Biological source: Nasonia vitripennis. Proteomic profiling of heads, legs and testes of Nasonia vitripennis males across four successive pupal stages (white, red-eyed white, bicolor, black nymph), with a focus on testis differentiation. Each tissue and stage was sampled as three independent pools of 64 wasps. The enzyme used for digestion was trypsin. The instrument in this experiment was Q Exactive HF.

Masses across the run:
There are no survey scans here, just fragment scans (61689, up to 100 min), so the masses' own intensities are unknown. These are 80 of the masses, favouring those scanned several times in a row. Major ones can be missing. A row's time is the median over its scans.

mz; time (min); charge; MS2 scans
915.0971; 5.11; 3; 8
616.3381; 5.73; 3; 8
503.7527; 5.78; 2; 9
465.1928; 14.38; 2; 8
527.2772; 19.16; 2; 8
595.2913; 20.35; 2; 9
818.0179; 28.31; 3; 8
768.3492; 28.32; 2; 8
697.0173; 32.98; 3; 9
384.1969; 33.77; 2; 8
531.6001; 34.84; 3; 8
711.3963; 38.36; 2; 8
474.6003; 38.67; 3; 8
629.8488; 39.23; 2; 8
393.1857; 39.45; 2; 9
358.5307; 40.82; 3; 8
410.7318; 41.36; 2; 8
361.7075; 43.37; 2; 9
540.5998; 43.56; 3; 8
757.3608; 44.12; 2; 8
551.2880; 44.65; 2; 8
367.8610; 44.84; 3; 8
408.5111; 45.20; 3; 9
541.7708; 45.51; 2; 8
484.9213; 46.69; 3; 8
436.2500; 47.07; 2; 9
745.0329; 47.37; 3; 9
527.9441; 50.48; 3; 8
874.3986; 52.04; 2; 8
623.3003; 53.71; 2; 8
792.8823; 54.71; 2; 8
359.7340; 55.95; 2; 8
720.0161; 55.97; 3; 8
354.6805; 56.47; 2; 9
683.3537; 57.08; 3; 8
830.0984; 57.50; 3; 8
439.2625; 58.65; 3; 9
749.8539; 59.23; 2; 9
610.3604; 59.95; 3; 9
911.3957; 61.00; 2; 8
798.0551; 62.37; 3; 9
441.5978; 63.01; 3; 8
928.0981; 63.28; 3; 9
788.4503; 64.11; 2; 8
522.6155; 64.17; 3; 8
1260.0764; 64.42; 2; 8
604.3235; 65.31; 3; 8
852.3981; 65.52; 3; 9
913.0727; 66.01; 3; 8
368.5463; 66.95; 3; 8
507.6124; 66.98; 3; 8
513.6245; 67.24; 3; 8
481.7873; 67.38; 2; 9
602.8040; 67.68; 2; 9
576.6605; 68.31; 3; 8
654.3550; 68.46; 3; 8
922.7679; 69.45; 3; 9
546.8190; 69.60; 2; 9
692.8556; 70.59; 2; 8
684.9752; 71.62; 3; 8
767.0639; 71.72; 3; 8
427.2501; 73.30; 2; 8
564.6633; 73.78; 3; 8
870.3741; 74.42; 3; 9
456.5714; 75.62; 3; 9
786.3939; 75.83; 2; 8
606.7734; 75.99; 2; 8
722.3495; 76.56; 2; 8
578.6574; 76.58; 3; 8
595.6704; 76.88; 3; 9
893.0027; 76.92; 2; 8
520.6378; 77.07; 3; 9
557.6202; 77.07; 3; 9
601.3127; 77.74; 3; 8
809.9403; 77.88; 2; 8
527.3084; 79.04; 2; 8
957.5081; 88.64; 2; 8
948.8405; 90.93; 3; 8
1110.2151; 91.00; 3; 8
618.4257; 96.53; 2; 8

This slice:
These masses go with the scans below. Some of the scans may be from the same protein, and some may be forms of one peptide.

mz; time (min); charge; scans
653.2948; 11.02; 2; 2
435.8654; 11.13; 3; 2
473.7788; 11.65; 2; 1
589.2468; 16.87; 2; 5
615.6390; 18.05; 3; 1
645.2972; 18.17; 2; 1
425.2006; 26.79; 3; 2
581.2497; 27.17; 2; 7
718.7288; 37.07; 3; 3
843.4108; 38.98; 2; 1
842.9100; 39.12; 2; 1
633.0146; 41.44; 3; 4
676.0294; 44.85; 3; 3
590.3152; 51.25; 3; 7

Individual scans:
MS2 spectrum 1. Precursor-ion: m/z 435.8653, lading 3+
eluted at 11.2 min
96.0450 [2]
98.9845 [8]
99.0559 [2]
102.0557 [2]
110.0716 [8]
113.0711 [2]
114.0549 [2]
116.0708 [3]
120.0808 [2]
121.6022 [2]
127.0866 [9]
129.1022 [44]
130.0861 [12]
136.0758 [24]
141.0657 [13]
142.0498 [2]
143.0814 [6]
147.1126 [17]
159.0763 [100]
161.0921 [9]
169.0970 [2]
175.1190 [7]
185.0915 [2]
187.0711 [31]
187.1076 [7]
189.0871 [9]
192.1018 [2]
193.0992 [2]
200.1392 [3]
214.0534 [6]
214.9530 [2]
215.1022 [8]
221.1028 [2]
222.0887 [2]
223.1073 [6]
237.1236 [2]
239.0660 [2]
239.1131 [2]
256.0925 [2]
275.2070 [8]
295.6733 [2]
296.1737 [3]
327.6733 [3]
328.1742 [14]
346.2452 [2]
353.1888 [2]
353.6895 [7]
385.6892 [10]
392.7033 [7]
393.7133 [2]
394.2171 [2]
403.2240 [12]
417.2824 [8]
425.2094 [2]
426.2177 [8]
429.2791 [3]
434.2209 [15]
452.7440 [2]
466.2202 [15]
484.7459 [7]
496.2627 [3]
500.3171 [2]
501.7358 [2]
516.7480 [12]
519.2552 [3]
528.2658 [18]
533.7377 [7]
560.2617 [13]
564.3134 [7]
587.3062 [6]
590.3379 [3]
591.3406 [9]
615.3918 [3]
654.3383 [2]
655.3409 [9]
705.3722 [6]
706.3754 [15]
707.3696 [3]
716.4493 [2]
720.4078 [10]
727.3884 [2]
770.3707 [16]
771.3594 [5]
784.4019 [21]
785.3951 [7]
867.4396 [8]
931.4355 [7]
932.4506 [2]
Matched peaks:
159.0763,a2
129.1022,y1-H2O
187.0711,b2
136.0758,Imm-Y
784.4019,y7
528.2658,y10-CH4SO 2+
147.1126,y1
466.2202,y8 2+
434.2209,y8-CH4SO 2+
560.2617,y10 2+
130.0861,y1-NH3
516.7480,y9 2+
720.4078,y7-CH4SO
161.0921,internal-ST-CO
189.0871,internal-ST
417.2824,y4
867.4396,y8-CH4SO
275.2070,y2
484.7459,y9-CH4SO 2+
564.3134,y5
931.4355,y8
392.7033,y7 2+
143.0814,internal-AA
200.1392,internal-AK
500.3171,y5-CH4SO
346.2452,y3
727.3884,y6
256.0925,b3-H2O
Top hit: DASTM(+15.99)GYM(+15.99)AAKK - secure, 99%
Source protein: Heat shock protein 83 (A0A7M7GKI1)

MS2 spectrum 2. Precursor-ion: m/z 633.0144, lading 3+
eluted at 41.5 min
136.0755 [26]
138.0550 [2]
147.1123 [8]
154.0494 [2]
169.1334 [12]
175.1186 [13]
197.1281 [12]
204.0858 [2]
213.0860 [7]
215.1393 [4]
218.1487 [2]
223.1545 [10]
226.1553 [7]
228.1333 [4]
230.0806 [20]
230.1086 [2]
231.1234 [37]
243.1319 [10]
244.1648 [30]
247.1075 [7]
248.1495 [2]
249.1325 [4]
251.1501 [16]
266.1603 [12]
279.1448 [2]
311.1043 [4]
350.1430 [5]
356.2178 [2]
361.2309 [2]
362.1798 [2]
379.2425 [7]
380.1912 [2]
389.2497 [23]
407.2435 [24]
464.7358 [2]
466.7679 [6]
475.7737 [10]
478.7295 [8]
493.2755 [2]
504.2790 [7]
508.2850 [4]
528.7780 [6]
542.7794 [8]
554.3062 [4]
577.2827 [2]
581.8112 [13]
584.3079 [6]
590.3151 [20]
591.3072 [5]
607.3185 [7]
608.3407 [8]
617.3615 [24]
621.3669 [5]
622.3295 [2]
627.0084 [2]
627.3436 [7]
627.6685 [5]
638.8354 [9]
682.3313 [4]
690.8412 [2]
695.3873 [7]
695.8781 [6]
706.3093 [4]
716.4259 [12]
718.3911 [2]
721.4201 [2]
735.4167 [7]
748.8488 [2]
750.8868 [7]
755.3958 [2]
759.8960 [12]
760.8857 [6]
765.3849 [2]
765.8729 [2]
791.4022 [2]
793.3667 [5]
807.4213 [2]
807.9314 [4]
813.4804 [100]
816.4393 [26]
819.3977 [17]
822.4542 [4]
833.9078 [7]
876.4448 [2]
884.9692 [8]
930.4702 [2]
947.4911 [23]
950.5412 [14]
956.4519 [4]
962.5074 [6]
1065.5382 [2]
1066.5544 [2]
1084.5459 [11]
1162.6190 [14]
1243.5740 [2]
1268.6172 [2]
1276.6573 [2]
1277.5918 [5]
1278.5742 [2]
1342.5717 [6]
Matched peaks:
813.4804,y7
816.4393,y14 2+
617.3615,y5
407.2435,y7 2+
947.4911,b8
389.2497,y3
590.3151,y15 3+
251.1501,internal-HL
950.5412,y8
1162.6190,y10
581.8112,y10 2+
175.1186,y1
169.1334,internal-PV-CO
759.8960,y13 2+
716.4259,y6
266.1603,b2
197.1281,internal-PV
1084.5459,b9
475.7737,y8 2+
223.1545,internal-HL-CO
243.1319,internal-LE
638.8354,y11 2+
542.7794,b9 2+
884.9692,y15 2+
504.2790,y4
735.4167,b6
627.3436,precursor-NH3 3+
750.8868,y13-H2O 2+
379.2425,b3
213.0860,internal-PD
466.7679,y8-H2O 2+
621.3669,b5
350.1430,internal-PDH
591.3072,b10 2+
807.9314,y14-NH3 2+
249.1325,b2-NH3
508.2850,b4
215.1393,internal-TL
228.1333,internal-IN
718.3911,b6-NH3
248.1495,b2-H2O
876.4448,y15-NH3 2+
362.1798,internal-HLE-H2O
361.2309,b3-H2O
930.4702,b8-NH3
627.0084,precursor-H2O 3+
380.1912,internal-HLE
493.2755,internal-HLEI
1276.6573,y11
356.2178,internal-LEI
Top hit: KHLEINPDHPVIDTLR - secure, 99%
Source protein: Heat shock protein 83 (A0A7M7GKI1)

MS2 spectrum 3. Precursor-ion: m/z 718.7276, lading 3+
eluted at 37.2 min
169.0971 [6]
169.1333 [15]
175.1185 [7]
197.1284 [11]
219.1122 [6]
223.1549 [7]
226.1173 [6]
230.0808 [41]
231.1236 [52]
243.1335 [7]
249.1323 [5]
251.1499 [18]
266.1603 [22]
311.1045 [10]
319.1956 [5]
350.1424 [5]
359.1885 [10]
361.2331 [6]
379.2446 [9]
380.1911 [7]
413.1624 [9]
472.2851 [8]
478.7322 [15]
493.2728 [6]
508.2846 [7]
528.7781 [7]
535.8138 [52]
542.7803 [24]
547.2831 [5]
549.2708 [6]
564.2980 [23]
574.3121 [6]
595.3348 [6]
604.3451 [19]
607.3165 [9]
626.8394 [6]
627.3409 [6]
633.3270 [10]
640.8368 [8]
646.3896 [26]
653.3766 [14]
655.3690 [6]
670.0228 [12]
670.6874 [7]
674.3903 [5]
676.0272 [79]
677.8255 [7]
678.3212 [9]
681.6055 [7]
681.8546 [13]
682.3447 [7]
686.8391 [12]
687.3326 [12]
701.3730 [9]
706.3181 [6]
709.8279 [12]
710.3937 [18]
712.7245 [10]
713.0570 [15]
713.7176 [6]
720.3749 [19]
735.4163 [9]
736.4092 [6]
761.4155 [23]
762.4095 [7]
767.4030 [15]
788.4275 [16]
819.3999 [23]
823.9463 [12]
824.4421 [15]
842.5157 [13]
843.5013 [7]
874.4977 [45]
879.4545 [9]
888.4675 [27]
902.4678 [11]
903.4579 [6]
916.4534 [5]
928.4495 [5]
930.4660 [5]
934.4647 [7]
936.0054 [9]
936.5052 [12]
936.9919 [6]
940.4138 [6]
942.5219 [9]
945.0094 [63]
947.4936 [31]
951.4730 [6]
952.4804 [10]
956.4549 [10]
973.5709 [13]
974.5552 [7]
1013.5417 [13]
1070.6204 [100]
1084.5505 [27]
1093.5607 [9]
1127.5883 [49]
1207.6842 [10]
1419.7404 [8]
Against scan 2, this peptide measures about 257.14 Da heavier. Recurring here: scan 2's b2, b3, b4, b6, b8, b9 and b9 2+. Shifted by that mass: that scan's y3 to 646.3896 (y5 here), y4 to 761.4155 (y6 here), y5 to 874.4977 (y7 here), y6 to 973.5709 (y8 here), y7 to 1070.6204 (y9 here).
Matched peaks:
1070.6204,y9
676.0272,y17 3+
945.0094,y16 2+
535.8138,y9 2+
874.4977,y7
947.4936,b8
888.4675,y15 2+
1084.5505,b9
646.3896,y5
542.7803,b9 2+
761.4155,y6
266.1603,b2
604.3451,y10 2+
710.3937,y12 2+
251.1499,internal-HL
713.0570,precursor-NH3 3+
767.4030,y13 2+
169.1333,internal-PV-CO
824.4421,y14 2+ isotope
973.5709,y8
1013.5417,y17 2+
936.5052,y16-NH3 2+
823.9463,y14 2+
197.1284,internal-PV
1207.6842,y10
712.7245,precursor-H2O 3+
701.3730,y12-H2O 2+
936.0054,y16-H2O 2+
379.2446,b3
735.4163,b6
879.4545,y15-H2O 2+
640.8368,b11 2+
1419.7404,y12
380.1911,internal-HLE
223.1549,internal-HL-CO
508.2846,b4
243.1335,internal-LE
595.3348,y10-H2O 2+
493.2728,internal-HLEI
361.2331,b3-H2O
249.1323,b2-NH3
930.4660,b8-NH3
Top hit: KHLEINPDHPVIDTLREK - secure, 99%
Source protein: Heat shock protein 83 (A0A7M7GKI1)

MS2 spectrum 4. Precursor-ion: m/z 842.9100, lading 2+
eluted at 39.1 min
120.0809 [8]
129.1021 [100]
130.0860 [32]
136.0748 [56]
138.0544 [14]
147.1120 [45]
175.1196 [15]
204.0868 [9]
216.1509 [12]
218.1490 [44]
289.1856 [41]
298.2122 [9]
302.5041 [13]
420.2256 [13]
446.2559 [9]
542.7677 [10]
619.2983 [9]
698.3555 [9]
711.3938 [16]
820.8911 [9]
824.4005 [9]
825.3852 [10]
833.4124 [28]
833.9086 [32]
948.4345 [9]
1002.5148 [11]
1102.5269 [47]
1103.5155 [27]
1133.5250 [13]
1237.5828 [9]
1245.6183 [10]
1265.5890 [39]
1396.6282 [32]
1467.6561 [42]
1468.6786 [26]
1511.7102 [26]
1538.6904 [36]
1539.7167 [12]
Matched peaks:
129.1021,y1-H2O
136.0748,Imm-Y
1102.5269,b11
147.1120,y1
218.1490,y2
1467.6561,b14
289.1856,y3
1265.5890,b12
1538.6904,b15
833.9086,precursor-H2O 2+
1396.6282,b13
130.0860,y1-NH3
1468.6786,y14-NH3
420.2256,y4
Top hit: AQALRDASTMGYMAAK - probable, 90%
Source protein: Heat shock protein 83 (A0A7M7GKI1)

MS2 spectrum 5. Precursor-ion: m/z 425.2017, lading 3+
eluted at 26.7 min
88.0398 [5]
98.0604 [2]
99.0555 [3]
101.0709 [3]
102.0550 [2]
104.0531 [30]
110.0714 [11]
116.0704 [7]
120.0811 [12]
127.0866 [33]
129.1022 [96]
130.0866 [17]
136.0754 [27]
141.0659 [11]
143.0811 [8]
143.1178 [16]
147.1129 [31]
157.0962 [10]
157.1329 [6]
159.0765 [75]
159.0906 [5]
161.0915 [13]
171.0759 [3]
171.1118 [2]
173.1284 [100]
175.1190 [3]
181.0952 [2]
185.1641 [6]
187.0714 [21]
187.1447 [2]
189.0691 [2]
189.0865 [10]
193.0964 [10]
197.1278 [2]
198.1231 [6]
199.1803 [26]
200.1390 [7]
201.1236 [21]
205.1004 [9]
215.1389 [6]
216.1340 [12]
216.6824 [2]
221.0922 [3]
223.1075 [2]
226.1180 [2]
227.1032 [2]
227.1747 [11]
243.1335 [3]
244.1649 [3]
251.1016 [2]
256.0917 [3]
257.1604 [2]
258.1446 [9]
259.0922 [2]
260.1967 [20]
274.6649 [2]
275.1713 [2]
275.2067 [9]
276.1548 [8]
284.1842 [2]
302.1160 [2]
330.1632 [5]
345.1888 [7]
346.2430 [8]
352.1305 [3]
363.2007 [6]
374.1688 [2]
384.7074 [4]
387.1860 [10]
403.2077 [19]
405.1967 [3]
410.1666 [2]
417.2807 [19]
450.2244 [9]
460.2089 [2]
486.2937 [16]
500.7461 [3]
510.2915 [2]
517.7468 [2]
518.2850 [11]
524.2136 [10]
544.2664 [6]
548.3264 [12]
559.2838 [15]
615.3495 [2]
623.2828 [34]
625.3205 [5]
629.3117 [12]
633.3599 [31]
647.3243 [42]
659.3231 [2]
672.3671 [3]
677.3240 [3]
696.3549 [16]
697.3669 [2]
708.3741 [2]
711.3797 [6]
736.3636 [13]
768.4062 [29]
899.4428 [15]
Relative to scan 1, this peptide measures about 31.99 Da lighter. Shared peaks include that scan's b2, y1, y2, y3 and y4. Shifted by that mass, divided by the ion's charge: scan 1's y8 to 899.4428, y8 2+ to 450.2244, y9 2+ to 500.7461, y10 2+ to 544.2664.
Matched peaks:
129.1022,y1-H2O
159.0765,a2
147.1129,y1
104.0531,Imm-M
768.4062,y7
136.0754,Imm-Y
187.0714,b2
417.2807,y4
130.0866,y1-NH3
899.4428,y8
548.3264,y5
450.2244,y8 2+
275.2067,y2
346.2430,y3
544.2664,y10 2+
711.3797,y6
88.0398,a1
384.7074,y7 2+
500.7461,y9 2+
352.1305,internal-MGY
256.0917,b3-H2O
274.6649,y5 2+
Top hit: DASTMGYMAAKK - secure, 99%
Source protein: Heat shock protein 83 (A0A7M7GKI1)

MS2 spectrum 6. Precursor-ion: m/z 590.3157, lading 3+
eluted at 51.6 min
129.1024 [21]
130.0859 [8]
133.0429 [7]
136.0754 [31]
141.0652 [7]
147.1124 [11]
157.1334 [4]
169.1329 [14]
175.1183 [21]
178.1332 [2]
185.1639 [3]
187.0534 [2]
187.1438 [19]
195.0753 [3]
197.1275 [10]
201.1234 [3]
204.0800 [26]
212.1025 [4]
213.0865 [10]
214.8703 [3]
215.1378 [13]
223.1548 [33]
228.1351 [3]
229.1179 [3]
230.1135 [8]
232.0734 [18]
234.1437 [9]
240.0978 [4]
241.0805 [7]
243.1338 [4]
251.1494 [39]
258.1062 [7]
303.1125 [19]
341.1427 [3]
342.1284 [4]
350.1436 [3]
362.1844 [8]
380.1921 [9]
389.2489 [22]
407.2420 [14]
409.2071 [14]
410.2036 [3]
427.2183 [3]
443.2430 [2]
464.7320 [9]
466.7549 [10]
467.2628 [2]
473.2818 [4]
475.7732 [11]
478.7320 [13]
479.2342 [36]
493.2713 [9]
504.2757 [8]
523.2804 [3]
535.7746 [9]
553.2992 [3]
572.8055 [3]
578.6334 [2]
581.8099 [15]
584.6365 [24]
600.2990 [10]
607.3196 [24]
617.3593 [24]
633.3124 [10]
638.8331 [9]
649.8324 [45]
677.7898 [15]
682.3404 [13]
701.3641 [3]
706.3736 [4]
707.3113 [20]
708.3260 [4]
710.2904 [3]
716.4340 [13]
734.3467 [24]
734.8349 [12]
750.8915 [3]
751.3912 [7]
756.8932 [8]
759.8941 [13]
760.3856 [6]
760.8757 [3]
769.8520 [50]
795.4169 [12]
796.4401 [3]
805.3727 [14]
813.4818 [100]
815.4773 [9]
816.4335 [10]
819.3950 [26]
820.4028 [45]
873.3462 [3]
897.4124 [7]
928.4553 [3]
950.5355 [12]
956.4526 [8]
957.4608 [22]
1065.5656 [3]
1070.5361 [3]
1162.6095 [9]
Relative to scan 2, the neutral mass is about 128.10 Da lighter. Shared peaks include scan 2's y7 2+, y8, y8 2+, y10, y10 2+, y11 2+, y13 2+ and y14 2+. Shifted by that mass: that scan's b3 to 251.1494 (b2 here), b4 to 380.1921 (b3 here), b5 to 493.2713 (b4 here), b6 to 607.3196 (b5 here), b8 to 819.3950 (b7 here).
Matched peaks:
813.4818,y7
251.1494,b2
223.1548,a2
819.3950,b7
617.3593,y5
584.6365,precursor-NH3 3+
607.3196,b5
389.2489,y3
175.1183,y1
187.1438,internal-TL-CO
581.8099,y10 2+
169.1329,internal-PV-CO
407.2420,y7 2+
716.4340,y6
215.1378,internal-TL
682.3404,b12-NH3 2+
759.8941,y13 2+
478.7320,b8 2+
950.5355,y8
475.7732,y8 2+
816.4335,y14 2+
213.0865,internal-PD
197.1275,internal-PV
1162.6095,y10
380.1921,b3
493.2713,b4
638.8331,y11 2+
504.2757,y4
362.1844,b3-H2O
956.4526,b8
751.3912,y13-NH3 2+
243.1338,internal-LE
212.1025,internal-NP
201.1234,internal-ID-CO
350.1436,internal-PDH
928.4553,a8
410.2036,b7 2+
750.8915,y13-H2O 2+
229.1179,internal-ID
228.1351,internal-IN
1065.5656,y9
572.8055,y10-H2O 2+
467.2628,y8-NH3 2+
Top hit: HLEINPDHPVIDTLR - secure, 99%
Source protein: Heat shock protein 83 (A0A7M7GKI1)

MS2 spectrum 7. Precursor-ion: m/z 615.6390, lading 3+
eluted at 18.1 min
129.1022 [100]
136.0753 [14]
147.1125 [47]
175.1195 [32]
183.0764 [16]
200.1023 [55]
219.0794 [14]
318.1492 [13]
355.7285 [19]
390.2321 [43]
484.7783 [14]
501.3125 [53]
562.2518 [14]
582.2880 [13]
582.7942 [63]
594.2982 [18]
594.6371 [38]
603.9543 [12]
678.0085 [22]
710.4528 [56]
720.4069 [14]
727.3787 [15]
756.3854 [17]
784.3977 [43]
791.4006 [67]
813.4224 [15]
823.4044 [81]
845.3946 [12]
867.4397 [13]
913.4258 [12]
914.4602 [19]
Compared with scan 1, this peptide measures about 539.32 Da heavier. Recurring here: scan 1's y1, y6 and y7.
Matched peaks:
129.1022,y1-H2O
823.4044,y15 2+
791.4006,y15-CH4SO 2+
200.1023,b2
147.1125,y1
784.3977,y7
914.4602,b9
183.0764,b2-NH3
727.3787,y6
813.4224,b8
136.0753,Imm-Y
720.4069,y7-CH4SO
867.4397,y8-CH4SO
Top hit: AQALRDASTM(+15.99)GYM(+15.99)AAKK - probable, 90%
Source protein: Heat shock protein 83 (A0A7M7GKI1)

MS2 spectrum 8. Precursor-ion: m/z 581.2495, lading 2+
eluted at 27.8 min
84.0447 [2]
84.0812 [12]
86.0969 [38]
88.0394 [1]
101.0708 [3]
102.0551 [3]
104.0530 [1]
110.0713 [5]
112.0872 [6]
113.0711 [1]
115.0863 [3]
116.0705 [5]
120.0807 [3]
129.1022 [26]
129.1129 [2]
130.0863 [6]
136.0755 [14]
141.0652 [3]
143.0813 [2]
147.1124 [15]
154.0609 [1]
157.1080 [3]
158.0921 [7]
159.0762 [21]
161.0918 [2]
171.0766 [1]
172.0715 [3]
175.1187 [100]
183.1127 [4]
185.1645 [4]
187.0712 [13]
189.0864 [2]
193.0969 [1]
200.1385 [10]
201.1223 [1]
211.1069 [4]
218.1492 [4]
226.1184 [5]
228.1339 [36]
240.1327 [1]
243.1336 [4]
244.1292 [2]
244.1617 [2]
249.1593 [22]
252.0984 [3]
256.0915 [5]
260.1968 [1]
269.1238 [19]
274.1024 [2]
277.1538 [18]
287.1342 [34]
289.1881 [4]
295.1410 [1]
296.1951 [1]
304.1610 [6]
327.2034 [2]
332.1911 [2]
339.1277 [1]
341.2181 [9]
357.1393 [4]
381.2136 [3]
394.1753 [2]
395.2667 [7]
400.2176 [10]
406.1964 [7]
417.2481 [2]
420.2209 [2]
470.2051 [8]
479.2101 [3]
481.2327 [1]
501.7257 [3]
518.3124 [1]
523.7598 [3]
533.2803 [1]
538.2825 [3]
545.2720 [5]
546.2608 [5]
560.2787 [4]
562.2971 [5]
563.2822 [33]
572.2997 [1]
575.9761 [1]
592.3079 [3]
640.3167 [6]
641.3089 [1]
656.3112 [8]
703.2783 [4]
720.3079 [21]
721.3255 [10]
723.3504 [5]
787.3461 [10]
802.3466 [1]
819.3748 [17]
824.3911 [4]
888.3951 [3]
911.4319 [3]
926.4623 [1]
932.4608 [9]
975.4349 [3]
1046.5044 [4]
Compared with scan 1, the neutral mass is about 144.09 Da lighter. Shared peaks include scan 1's b2 and y1. Moved by the same mass, divided by the ion's charge: scan 1's y5 to 420.2209 (y4 here), y7 to 640.3167 (y6 here), y8 to 787.3461 (y7 here), y8 2+ to 394.1753 (y7 2+ here).
Matched peaks:
129.1022,y1-H2O
159.0762,a2
147.1124,y1
136.0755,Imm-Y
187.0712,b2
84.0812,Imm-K-NH3
200.1385,y2-H2O
787.3461,y7
640.3167,y6
130.0863,y1-NH3
256.0915,b3-H2O
723.3504,y7-CH4SO
289.1881,y3
218.1492,y2
357.1393,b4-H2O
824.3911,y8-CH4SO
888.3951,y8
911.4319,y9-CH4SO
975.4349,y9
479.2101,y9-H2O 2+
274.1024,b3
394.1753,y7 2+
420.2209,y4
88.0394,a1
201.1223,y2-NH3
104.0530,Imm-M
Top hit: DASTM(+15.99)GYMAAK - probable, 90%; alternatively DASTMGYM(+15.99)AAK - outside chance, 10%
The fragments leave the site open.
Source protein: Heat shock protein 83 (A0A7M7GKI1)
Probable second peptide in the scan: INLVC(+57.02)NNGQK, 2+, precursor 580.30. Ions: b2 228.1339, y3 332.1911, b3 341.2181, y5 560.2787, y6 720.3079, y7 819.3748, y8 932.4608, y9 1046.5044

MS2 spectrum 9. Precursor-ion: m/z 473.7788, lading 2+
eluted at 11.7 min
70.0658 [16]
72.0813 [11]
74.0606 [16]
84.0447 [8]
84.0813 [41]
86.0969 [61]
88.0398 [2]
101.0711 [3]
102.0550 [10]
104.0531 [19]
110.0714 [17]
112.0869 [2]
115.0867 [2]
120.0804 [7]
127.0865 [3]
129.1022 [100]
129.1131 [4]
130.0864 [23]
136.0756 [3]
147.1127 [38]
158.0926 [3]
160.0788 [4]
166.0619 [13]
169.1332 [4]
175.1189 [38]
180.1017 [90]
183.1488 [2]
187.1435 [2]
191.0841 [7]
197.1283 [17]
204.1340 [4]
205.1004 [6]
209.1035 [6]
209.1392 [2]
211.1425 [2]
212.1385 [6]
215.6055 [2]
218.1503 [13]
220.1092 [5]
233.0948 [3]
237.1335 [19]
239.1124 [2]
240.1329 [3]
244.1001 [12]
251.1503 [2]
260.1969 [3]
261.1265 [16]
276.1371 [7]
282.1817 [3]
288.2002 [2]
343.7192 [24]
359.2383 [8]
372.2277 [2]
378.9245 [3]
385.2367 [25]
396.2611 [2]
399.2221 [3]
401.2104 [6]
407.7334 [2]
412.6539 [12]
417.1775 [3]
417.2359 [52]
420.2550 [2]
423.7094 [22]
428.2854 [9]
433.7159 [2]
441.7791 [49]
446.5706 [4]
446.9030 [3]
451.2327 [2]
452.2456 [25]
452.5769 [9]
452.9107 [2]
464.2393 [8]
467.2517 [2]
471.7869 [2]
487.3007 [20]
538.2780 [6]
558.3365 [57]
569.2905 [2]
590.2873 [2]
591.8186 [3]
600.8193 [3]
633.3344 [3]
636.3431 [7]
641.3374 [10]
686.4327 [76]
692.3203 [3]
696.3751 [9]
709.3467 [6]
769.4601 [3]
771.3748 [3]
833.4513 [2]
Matched peaks:
686.4327,y6
86.0969,Imm-L/I
558.3365,y5
417.2359,y7 2+
441.7791,precursor-CH4SO 2+
84.0813,Imm-K-NH3
175.1189,y1
385.2367,y7-CH4SO 2+
343.7192,y6 2+
487.3007,y4
104.0531,Imm-M
197.1283,b2-CH4SO
261.1265,b2
641.3374,b6-H2O
84.0447,Imm-Q-NH3
359.2383,y3
129.1131,Imm-R
101.0711,Imm-Q
158.0926,y1-NH3
833.4513,y7
112.0869,Imm-R-NH3
396.2611,b4-CH4SO
288.2002,y2
Top hit: IM(+15.99)KAQALR - secure, 99%
Source protein: Heat shock protein 83 (A0A7M7GKI1)

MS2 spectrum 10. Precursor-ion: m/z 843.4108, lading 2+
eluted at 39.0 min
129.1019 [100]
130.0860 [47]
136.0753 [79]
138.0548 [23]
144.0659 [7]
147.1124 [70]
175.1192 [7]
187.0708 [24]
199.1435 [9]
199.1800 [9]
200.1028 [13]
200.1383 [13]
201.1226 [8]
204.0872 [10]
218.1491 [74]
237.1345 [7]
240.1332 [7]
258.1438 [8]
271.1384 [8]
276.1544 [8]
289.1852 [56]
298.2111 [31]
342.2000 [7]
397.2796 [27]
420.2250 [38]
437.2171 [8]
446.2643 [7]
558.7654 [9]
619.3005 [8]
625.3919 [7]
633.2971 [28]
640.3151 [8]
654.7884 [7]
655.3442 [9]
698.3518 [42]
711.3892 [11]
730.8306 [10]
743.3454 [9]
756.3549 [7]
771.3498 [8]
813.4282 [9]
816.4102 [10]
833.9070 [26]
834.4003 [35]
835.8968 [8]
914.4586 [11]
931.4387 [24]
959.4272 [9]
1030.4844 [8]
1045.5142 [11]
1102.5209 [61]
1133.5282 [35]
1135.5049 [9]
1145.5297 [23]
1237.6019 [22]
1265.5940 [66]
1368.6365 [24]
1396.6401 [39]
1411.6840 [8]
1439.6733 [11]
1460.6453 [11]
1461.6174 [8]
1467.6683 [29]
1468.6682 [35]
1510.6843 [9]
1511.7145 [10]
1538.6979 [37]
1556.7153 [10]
Matched peaks:
129.1019,y1-H2O
136.0753,Imm-Y
218.1491,y2
147.1124,y1
1265.5940,b12
1102.5209,b11
289.1852,y3
130.0860,y1-NH3
1396.6401,b13
420.2250,y4
1538.6979,b15
1468.6682,y14-NH3
834.4003,precursor-NH3 2+
1467.6683,b14
633.2971,b12 2+
833.9070,precursor-H2O 2+
1368.6365,a13
187.0708,internal-DA
1237.6019,a12
200.1383,y2-H2O
200.1028,b2
1045.5142,b10
914.4586,b9
1439.6733,a14
813.4282,b8
959.4272,y9
655.3442,b6
271.1384,b3
201.1226,y2-NH3
1030.4844,y10
640.3151,y6
771.3498,y7
Top hit: AQALRDASTMGYMAAK with an M+1 precursor - secure, 99%
Source protein: Heat shock protein 83 (A0A7M7GKI1)

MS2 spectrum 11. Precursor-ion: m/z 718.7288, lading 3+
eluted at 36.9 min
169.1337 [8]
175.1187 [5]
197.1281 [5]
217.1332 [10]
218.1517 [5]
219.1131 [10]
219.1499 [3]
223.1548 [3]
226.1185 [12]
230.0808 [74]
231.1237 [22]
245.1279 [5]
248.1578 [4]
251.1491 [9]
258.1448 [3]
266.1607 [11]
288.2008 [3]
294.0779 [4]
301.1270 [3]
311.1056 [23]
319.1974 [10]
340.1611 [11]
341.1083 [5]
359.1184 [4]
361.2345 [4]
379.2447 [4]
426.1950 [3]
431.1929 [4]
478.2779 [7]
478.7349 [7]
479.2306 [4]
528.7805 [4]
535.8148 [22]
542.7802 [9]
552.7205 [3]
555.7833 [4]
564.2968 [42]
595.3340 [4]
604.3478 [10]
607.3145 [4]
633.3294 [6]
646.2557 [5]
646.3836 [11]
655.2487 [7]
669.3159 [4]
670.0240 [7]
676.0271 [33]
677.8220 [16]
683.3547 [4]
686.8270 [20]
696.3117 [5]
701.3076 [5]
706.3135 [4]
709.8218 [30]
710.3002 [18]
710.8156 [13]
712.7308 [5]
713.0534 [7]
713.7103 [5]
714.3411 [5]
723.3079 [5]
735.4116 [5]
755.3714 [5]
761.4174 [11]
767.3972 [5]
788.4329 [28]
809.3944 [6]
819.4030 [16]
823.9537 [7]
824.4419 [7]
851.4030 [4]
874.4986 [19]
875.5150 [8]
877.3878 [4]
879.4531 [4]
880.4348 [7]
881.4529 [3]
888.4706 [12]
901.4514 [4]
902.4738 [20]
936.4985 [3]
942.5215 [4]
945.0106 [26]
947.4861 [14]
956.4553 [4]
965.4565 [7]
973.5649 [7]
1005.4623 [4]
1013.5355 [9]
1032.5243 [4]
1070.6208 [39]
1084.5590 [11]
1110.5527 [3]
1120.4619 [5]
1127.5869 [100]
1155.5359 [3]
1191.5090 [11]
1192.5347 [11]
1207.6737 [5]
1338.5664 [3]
The same precursor as scan 3 and at about the same time. Recurring here: scan 3's y10, y10 2+, y13 2+, y14 2+, y15 2+, y16 2+, y17 2+ and y17 3+.
Matched peaks:
1070.6208,y9
676.0271,y17 3+
945.0106,y16 2+
535.8148,y9 2+
874.4986,y7
947.4861,b8
888.4706,y15 2+
761.4174,y6
646.3836,y5
1084.5590,b9
266.1607,b2
604.3478,y10 2+
542.7802,b9 2+
1013.5355,y17 2+
478.2779,y8-H2O 2+
713.0534,precursor-NH3 3+
973.5649,y8
823.9537,y14 2+
712.7308,precursor-H2O 3+
735.4116,b6
1207.6737,y10
767.3972,y13 2+
361.2345,b3-H2O
379.2447,b3
595.3340,y10-H2O 2+
879.4531,y15-H2O 2+
936.4985,y16-NH3 2+
258.1448,y2-H2O
Top hit: KHLEINPDHPVIDTLREK - secure, 99%
Source protein: Heat shock protein 83 (A0A7M7GKI1)
Probable second peptide in the scan: YM(+15.99)PQNPC(+57.02)VIATK, 2+, precursor 719.35. Ions: b2 311.1056, y3 319.1974, y7 788.4329, y8 902.4738, y10 1127.5869

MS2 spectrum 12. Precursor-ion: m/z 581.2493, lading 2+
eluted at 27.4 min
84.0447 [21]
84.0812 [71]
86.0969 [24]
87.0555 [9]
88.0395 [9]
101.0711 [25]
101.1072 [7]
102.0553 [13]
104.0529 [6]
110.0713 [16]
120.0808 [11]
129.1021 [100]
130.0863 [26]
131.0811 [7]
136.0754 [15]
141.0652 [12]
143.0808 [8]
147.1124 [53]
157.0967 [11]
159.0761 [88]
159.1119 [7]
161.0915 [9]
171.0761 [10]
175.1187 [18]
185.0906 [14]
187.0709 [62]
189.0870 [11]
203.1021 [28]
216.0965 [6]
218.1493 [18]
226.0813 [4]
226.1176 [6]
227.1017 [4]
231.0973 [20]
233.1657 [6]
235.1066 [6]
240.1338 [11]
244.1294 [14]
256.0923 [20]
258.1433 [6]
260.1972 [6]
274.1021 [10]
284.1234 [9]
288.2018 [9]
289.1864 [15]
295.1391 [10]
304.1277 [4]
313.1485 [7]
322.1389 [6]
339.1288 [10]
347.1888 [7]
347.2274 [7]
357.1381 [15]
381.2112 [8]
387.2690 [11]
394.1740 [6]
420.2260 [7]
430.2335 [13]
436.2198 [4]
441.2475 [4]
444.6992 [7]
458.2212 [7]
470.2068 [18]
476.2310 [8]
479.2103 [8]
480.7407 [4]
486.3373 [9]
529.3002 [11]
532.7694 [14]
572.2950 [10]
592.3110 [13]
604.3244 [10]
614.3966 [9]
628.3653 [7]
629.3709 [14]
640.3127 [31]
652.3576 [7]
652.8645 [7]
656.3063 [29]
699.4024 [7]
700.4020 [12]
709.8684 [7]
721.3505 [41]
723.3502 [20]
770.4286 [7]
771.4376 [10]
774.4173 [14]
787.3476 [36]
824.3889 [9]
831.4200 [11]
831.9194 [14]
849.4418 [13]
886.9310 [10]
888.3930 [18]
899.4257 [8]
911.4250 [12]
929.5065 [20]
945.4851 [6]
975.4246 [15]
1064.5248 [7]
Same precursor as scan 8 and at about the same time. Shared peaks include that scan's y2, y3, y4, y6, y7, y7 2+, y8 and y9.
Matched peaks:
129.1021,y1-H2O
159.0761,a2
84.0812,Imm-K-NH3
187.0709,b2
147.1124,y1
787.3476,y7
640.3127,y6
130.0863,y1-NH3
723.3502,y7-CH4SO
256.0923,b3-H2O
218.1493,y2
888.3930,y8
357.1381,b4-H2O
136.0754,Imm-Y
975.4246,y9
289.1864,y3
911.4250,y9-CH4SO
274.1021,b3
88.0395,a1
824.3889,y8-CH4SO
479.2103,y9-H2O 2+
420.2260,y4
101.1072,Imm-K
444.6992,y8 2+
394.1740,y7 2+
104.0529,Imm-M
Top hit: DASTM(+15.99)GYMAAK - favoured, 75%; alternatively DASTMGYM(+15.99)AAK - outside chance, 20%
The fragments leave the site open.
Source protein: Heat shock protein 83 (A0A7M7GKI1)

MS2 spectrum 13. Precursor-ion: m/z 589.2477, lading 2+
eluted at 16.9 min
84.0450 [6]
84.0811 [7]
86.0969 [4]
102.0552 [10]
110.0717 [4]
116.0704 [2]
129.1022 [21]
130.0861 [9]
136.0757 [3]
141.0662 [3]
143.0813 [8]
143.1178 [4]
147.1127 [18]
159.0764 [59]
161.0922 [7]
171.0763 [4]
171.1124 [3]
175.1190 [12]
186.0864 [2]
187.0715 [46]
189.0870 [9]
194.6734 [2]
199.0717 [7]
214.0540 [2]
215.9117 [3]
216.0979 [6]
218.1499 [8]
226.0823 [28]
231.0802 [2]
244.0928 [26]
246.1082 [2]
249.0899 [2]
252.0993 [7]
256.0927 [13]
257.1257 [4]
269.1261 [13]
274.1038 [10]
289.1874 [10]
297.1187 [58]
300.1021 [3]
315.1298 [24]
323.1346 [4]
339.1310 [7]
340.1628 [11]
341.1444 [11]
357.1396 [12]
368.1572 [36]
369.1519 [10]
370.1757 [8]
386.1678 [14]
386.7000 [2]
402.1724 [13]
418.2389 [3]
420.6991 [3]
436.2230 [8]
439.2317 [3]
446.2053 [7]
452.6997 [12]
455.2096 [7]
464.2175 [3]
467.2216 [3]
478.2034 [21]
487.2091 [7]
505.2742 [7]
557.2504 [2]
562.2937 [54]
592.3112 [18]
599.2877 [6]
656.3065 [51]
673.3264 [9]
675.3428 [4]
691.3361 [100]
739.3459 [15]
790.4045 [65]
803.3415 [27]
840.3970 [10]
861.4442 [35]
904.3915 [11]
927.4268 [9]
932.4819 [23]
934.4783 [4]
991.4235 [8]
Compared with scan 8, this peptide measures about 16.00 Da heavier. The peaks in common include scan 8's b2, b3, y1, y2 and y3. Shifted by that mass, divided by the ion's charge: that scan's y4 to 436.2230, y6 to 656.3065, y7 to 803.3415, y7 2+ to 402.1724, y8 to 904.3915.
Matched peaks:
159.0764,a2
656.3065,y6
187.0715,b2
803.3415,y7
129.1022,y1-H2O
147.1127,y1
592.3112,y6-CH4SO
739.3459,y7-CH4SO
402.1724,y7 2+
256.0927,b3-H2O
357.1396,b4-H2O
452.6997,y8 2+
904.3915,y8
840.3970,y8-CH4SO
274.1038,b3
289.1874,y3
130.0861,y1-NH3
927.4268,y9-CH4SO
991.4235,y9
218.1499,y2
436.2230,y4
370.1757,y7-CH4SO 2+
84.0811,Imm-K-NH3
487.2091,y9-H2O 2+
599.2877,y5
136.0757,Imm-Y
420.6991,y8-CH4SO 2+
557.2504,precursor-CH4SO 2+
246.1082,a3
Top hit: DASTM(+15.99)GYM(+15.99)AAK - secure, 99%
Source protein: Heat shock protein 83 (A0A7M7GKI1)
Probable second peptide in the scan: ENAAVEGSSGVR, 2+, precursor 588.29. Ions: y1 175.1190, b2 244.0928, b3 315.1298, b4 386.1678, y4 418.2389, y5 505.2742, y6 562.2937, y7 691.3361, y8 790.4045, y9 861.4442, y10 932.4819

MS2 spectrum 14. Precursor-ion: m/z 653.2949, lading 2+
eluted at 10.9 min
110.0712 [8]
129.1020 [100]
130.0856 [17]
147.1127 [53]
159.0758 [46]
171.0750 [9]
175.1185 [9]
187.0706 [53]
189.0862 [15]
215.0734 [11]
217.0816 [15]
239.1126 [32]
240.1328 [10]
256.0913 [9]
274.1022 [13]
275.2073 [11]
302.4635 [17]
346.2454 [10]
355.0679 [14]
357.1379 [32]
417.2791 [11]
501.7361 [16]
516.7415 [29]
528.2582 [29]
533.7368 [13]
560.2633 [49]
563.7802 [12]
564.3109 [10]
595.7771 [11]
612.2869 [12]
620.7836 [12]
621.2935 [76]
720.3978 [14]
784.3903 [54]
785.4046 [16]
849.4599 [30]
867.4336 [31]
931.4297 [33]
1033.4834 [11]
The same neutral mass as scan 1, in a different charge state and at about the same time. Shared peaks include that scan's y2, y3, y4, y5, y7, y8, y9 2+ and y10 2+.
Matched peaks:
129.1020,y1-H2O
621.2935,precursor-CH4SO 2+
784.3903,y7
187.0706,b2
147.1127,y1
560.2633,y10 2+
159.0758,a2
931.4297,y8
357.1379,b4-H2O
867.4336,y8-CH4SO
516.7415,y9 2+
528.2582,y10-CH4SO 2+
130.0856,y1-NH3
189.0862,internal-ST
720.3978,y7-CH4SO
274.1022,b3
563.7802,y11-CH4SO 2+
417.2791,y4
275.2073,y2
595.7771,y11 2+
346.2454,y3
564.3109,y5
256.0913,b3-H2O
171.0750,internal-ST-H2O
Top hit: DASTM(+15.99)GYM(+15.99)AAKK - secure, 99%
Source protein: Heat shock protein 83 (A0A7M7GKI1)

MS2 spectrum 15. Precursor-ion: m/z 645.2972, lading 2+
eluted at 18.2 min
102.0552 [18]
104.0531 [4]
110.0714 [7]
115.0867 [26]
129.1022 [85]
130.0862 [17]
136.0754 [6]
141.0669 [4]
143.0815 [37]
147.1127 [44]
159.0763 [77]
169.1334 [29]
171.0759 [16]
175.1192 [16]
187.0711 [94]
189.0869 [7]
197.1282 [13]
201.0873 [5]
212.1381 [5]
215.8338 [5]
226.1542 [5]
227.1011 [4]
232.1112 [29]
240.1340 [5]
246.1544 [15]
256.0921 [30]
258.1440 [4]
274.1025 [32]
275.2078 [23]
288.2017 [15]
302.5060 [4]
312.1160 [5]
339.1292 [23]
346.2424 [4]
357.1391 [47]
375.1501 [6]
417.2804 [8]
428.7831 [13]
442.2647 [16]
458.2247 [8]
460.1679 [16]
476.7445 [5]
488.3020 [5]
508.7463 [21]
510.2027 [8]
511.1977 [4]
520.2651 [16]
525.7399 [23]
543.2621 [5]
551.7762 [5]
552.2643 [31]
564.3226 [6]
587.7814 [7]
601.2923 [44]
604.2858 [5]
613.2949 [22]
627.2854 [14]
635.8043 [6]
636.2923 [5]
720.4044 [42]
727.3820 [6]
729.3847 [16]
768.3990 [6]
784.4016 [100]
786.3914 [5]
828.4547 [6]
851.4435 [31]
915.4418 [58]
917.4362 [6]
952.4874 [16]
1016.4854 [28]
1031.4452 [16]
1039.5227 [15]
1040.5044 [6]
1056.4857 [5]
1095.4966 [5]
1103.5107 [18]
Against scan 1, this peptide measures about 15.99 Da lighter. The peaks in common include scan 1's b2, y1, y2, y3, y4, y5, y6 and y7. Moved by the same mass, divided by the ion's charge: scan 1's y8 to 915.4418, y8 2+ to 458.2247, y9 2+ to 508.7463, y10 2+ to 552.2643.
Matched peaks:
784.4016,y7
187.0711,b2
129.1022,y1-H2O
159.0763,a2
915.4418,y8
357.1391,b4-H2O
147.1127,y1
720.4044,y7-CH4SO
143.0815,internal-AA
274.1025,b3
552.2643,y10 2+
851.4435,y8-CH4SO
256.0921,b3-H2O
1016.4854,y9
115.0867,internal-AA-CO
275.2078,y2
613.2949,precursor-CH4SO 2+
508.7463,y9 2+
1103.5107,y10
130.0862,y1-NH3
171.0759,internal-ST-H2O
952.4874,y9-CH4SO
520.2651,y10-CH4SO 2+
1039.5227,y10-CH4SO
417.2804,y4
458.2247,y8 2+
587.7814,y11 2+
189.0869,internal-ST
564.3226,y5
136.0754,Imm-Y
375.1501,b4
727.3820,y6
636.2923,precursor-H2O 2+
543.2621,y10-H2O 2+
346.2424,y3
104.0531,Imm-M
Top hit: DASTMGYM(+15.99)AAKK - secure, 99%
Source protein: Heat shock protein 83 (A0A7M7GKI1)
Probable second peptide in the scan: DASDAVKPEEAR, 2+, precursor 644.31. Ions: y1 175.1192, y2 246.1544, b5 460.1679, y5 601.2923, y6 729.3847, y7 828.4547

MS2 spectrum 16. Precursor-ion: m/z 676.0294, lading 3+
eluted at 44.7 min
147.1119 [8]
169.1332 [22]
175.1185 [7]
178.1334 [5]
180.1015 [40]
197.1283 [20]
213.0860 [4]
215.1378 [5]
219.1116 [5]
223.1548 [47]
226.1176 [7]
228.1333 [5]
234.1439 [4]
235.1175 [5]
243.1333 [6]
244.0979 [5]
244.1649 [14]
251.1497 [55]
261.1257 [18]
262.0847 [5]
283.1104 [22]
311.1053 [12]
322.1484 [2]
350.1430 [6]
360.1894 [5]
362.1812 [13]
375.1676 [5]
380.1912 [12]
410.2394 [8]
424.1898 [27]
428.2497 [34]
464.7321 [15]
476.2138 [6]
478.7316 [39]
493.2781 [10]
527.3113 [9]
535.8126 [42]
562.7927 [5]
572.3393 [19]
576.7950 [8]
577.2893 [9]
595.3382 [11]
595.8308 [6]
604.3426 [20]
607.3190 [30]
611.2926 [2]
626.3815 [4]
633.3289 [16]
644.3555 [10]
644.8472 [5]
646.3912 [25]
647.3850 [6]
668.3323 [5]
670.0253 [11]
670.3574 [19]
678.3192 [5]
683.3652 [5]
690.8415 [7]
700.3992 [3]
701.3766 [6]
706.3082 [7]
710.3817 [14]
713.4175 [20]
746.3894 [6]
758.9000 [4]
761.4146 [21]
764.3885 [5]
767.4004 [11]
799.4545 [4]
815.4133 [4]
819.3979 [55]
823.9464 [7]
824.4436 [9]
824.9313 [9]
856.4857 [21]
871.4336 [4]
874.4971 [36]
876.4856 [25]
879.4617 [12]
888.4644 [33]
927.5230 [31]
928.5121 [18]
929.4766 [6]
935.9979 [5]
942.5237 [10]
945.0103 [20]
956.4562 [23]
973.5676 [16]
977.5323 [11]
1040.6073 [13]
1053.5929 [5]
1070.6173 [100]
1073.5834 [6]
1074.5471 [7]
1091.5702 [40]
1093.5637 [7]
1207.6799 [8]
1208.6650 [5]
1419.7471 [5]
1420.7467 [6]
Compared with scan 3, this peptide measures about 128.09 Da lighter. Recurring here: that scan's y10, y10 2+, y12, y12 2+, y13 2+, y14 2+, y15 2+ and y16 2+. Shifted by that mass: scan 3's b3 to 251.1497 (b2 here), b4 to 380.1912 (b3 here), b6 to 607.3190 (b5 here), b8 to 819.3979 (b7 here), b9 to 956.4562 (b8 here).
Matched peaks:
1070.6173,y9
251.1497,b2
819.3979,b7
223.1548,a2
535.8126,y9 2+
478.7316,b8 2+
874.4971,y7
888.4644,y15 2+
607.3190,b5
646.3912,y5
956.4562,b8
169.1332,internal-PV-CO
856.4857,y7-H2O
761.4146,y6
197.1283,internal-PV
604.3426,y10 2+
945.0103,y16 2+
670.3574,precursor-NH3 3+
633.3289,b11 2+
973.5676,y8
710.3817,y12 2+
362.1812,b3-H2O
380.1912,b3
879.4617,y15-H2O 2+
767.4004,y13 2+
670.0253,precursor-H2O 3+
595.3382,y10-H2O 2+
493.2781,b4
824.4436,y14 2+ isotope
1207.6799,y10
576.7950,b10 2+
147.1119,y1
823.9464,y14 2+
690.8415,b12 2+
595.8308,y10-NH3 2+
350.1430,internal-PDH
1420.7467,y12 isotope
243.1333,internal-LE
701.3766,y12-H2O 2+
228.1333,internal-IN
1053.5929,y9-NH3
215.1378,internal-TL
235.1175,internal-HP
1419.7471,y12
935.9979,y16-H2O 2+
213.0860,internal-PD
Top hit: HLEINPDHPVIDTLREK - secure, 99%
Source protein: Heat shock protein 83 (A0A7M7GKI1)
Probable second peptide in the scan: IM(+15.99)NTYSVVPSPK, 2+, precursor 676.35. Ions: y2 244.1649, b2 261.1257, b3 375.1676, y4 428.2497, b4 476.2138, y6 626.3815, y7 713.4175, y8 876.4856, y9 977.5323, y10 1091.5702

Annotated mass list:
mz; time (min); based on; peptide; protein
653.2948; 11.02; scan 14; DASTM(+15.99)GYM(+15.99)AAKK; Heat shock protein 83 (A0A7M7GKI1)
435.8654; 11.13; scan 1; DASTM(+15.99)GYM(+15.99)AAKK; Heat shock protein 83 (A0A7M7GKI1)
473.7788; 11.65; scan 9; IM(+15.99)KAQALR; Heat shock protein 83 (A0A7M7GKI1)
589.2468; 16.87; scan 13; DASTM(+15.99)GYM(+15.99)AAK; Heat shock protein 83 (A0A7M7GKI1)
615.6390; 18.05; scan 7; AQALRDASTM(+15.99)GYM(+15.99)AAKK; Heat shock protein 83 (A0A7M7GKI1)
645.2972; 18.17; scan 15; DASTMGYM(+15.99)AAKK; Heat shock protein 83 (A0A7M7GKI1)
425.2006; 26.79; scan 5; DASTMGYMAAKK; Heat shock protein 83 (A0A7M7GKI1)
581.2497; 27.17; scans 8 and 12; DASTM(+15.99)GYMAAK (site uncertain); Heat shock protein 83 (A0A7M7GKI1)
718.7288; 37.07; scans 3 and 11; KHLEINPDHPVIDTLREK; Heat shock protein 83 (A0A7M7GKI1)
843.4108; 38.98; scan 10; AQALRDASTMGYMAAK with an M+1 precursor; Heat shock protein 83 (A0A7M7GKI1)
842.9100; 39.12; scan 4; AQALRDASTMGYMAAK; Heat shock protein 83 (A0A7M7GKI1)
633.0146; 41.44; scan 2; KHLEINPDHPVIDTLR; Heat shock protein 83 (A0A7M7GKI1)
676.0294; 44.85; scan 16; HLEINPDHPVIDTLREK; Heat shock protein 83 (A0A7M7GKI1)
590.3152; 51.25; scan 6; HLEINPDHPVIDTLR; Heat shock protein 83 (A0A7M7GKI1)

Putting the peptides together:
- Scans 1, 2, 3, 4, 5, 6, 7, 8, 9, 10, 11, 12, 13, 14, 15 and 16: 9 peptides of Heat shock protein 83 (A0A7M7GKI1). These scans cover residues 605-641 of its 723 residues.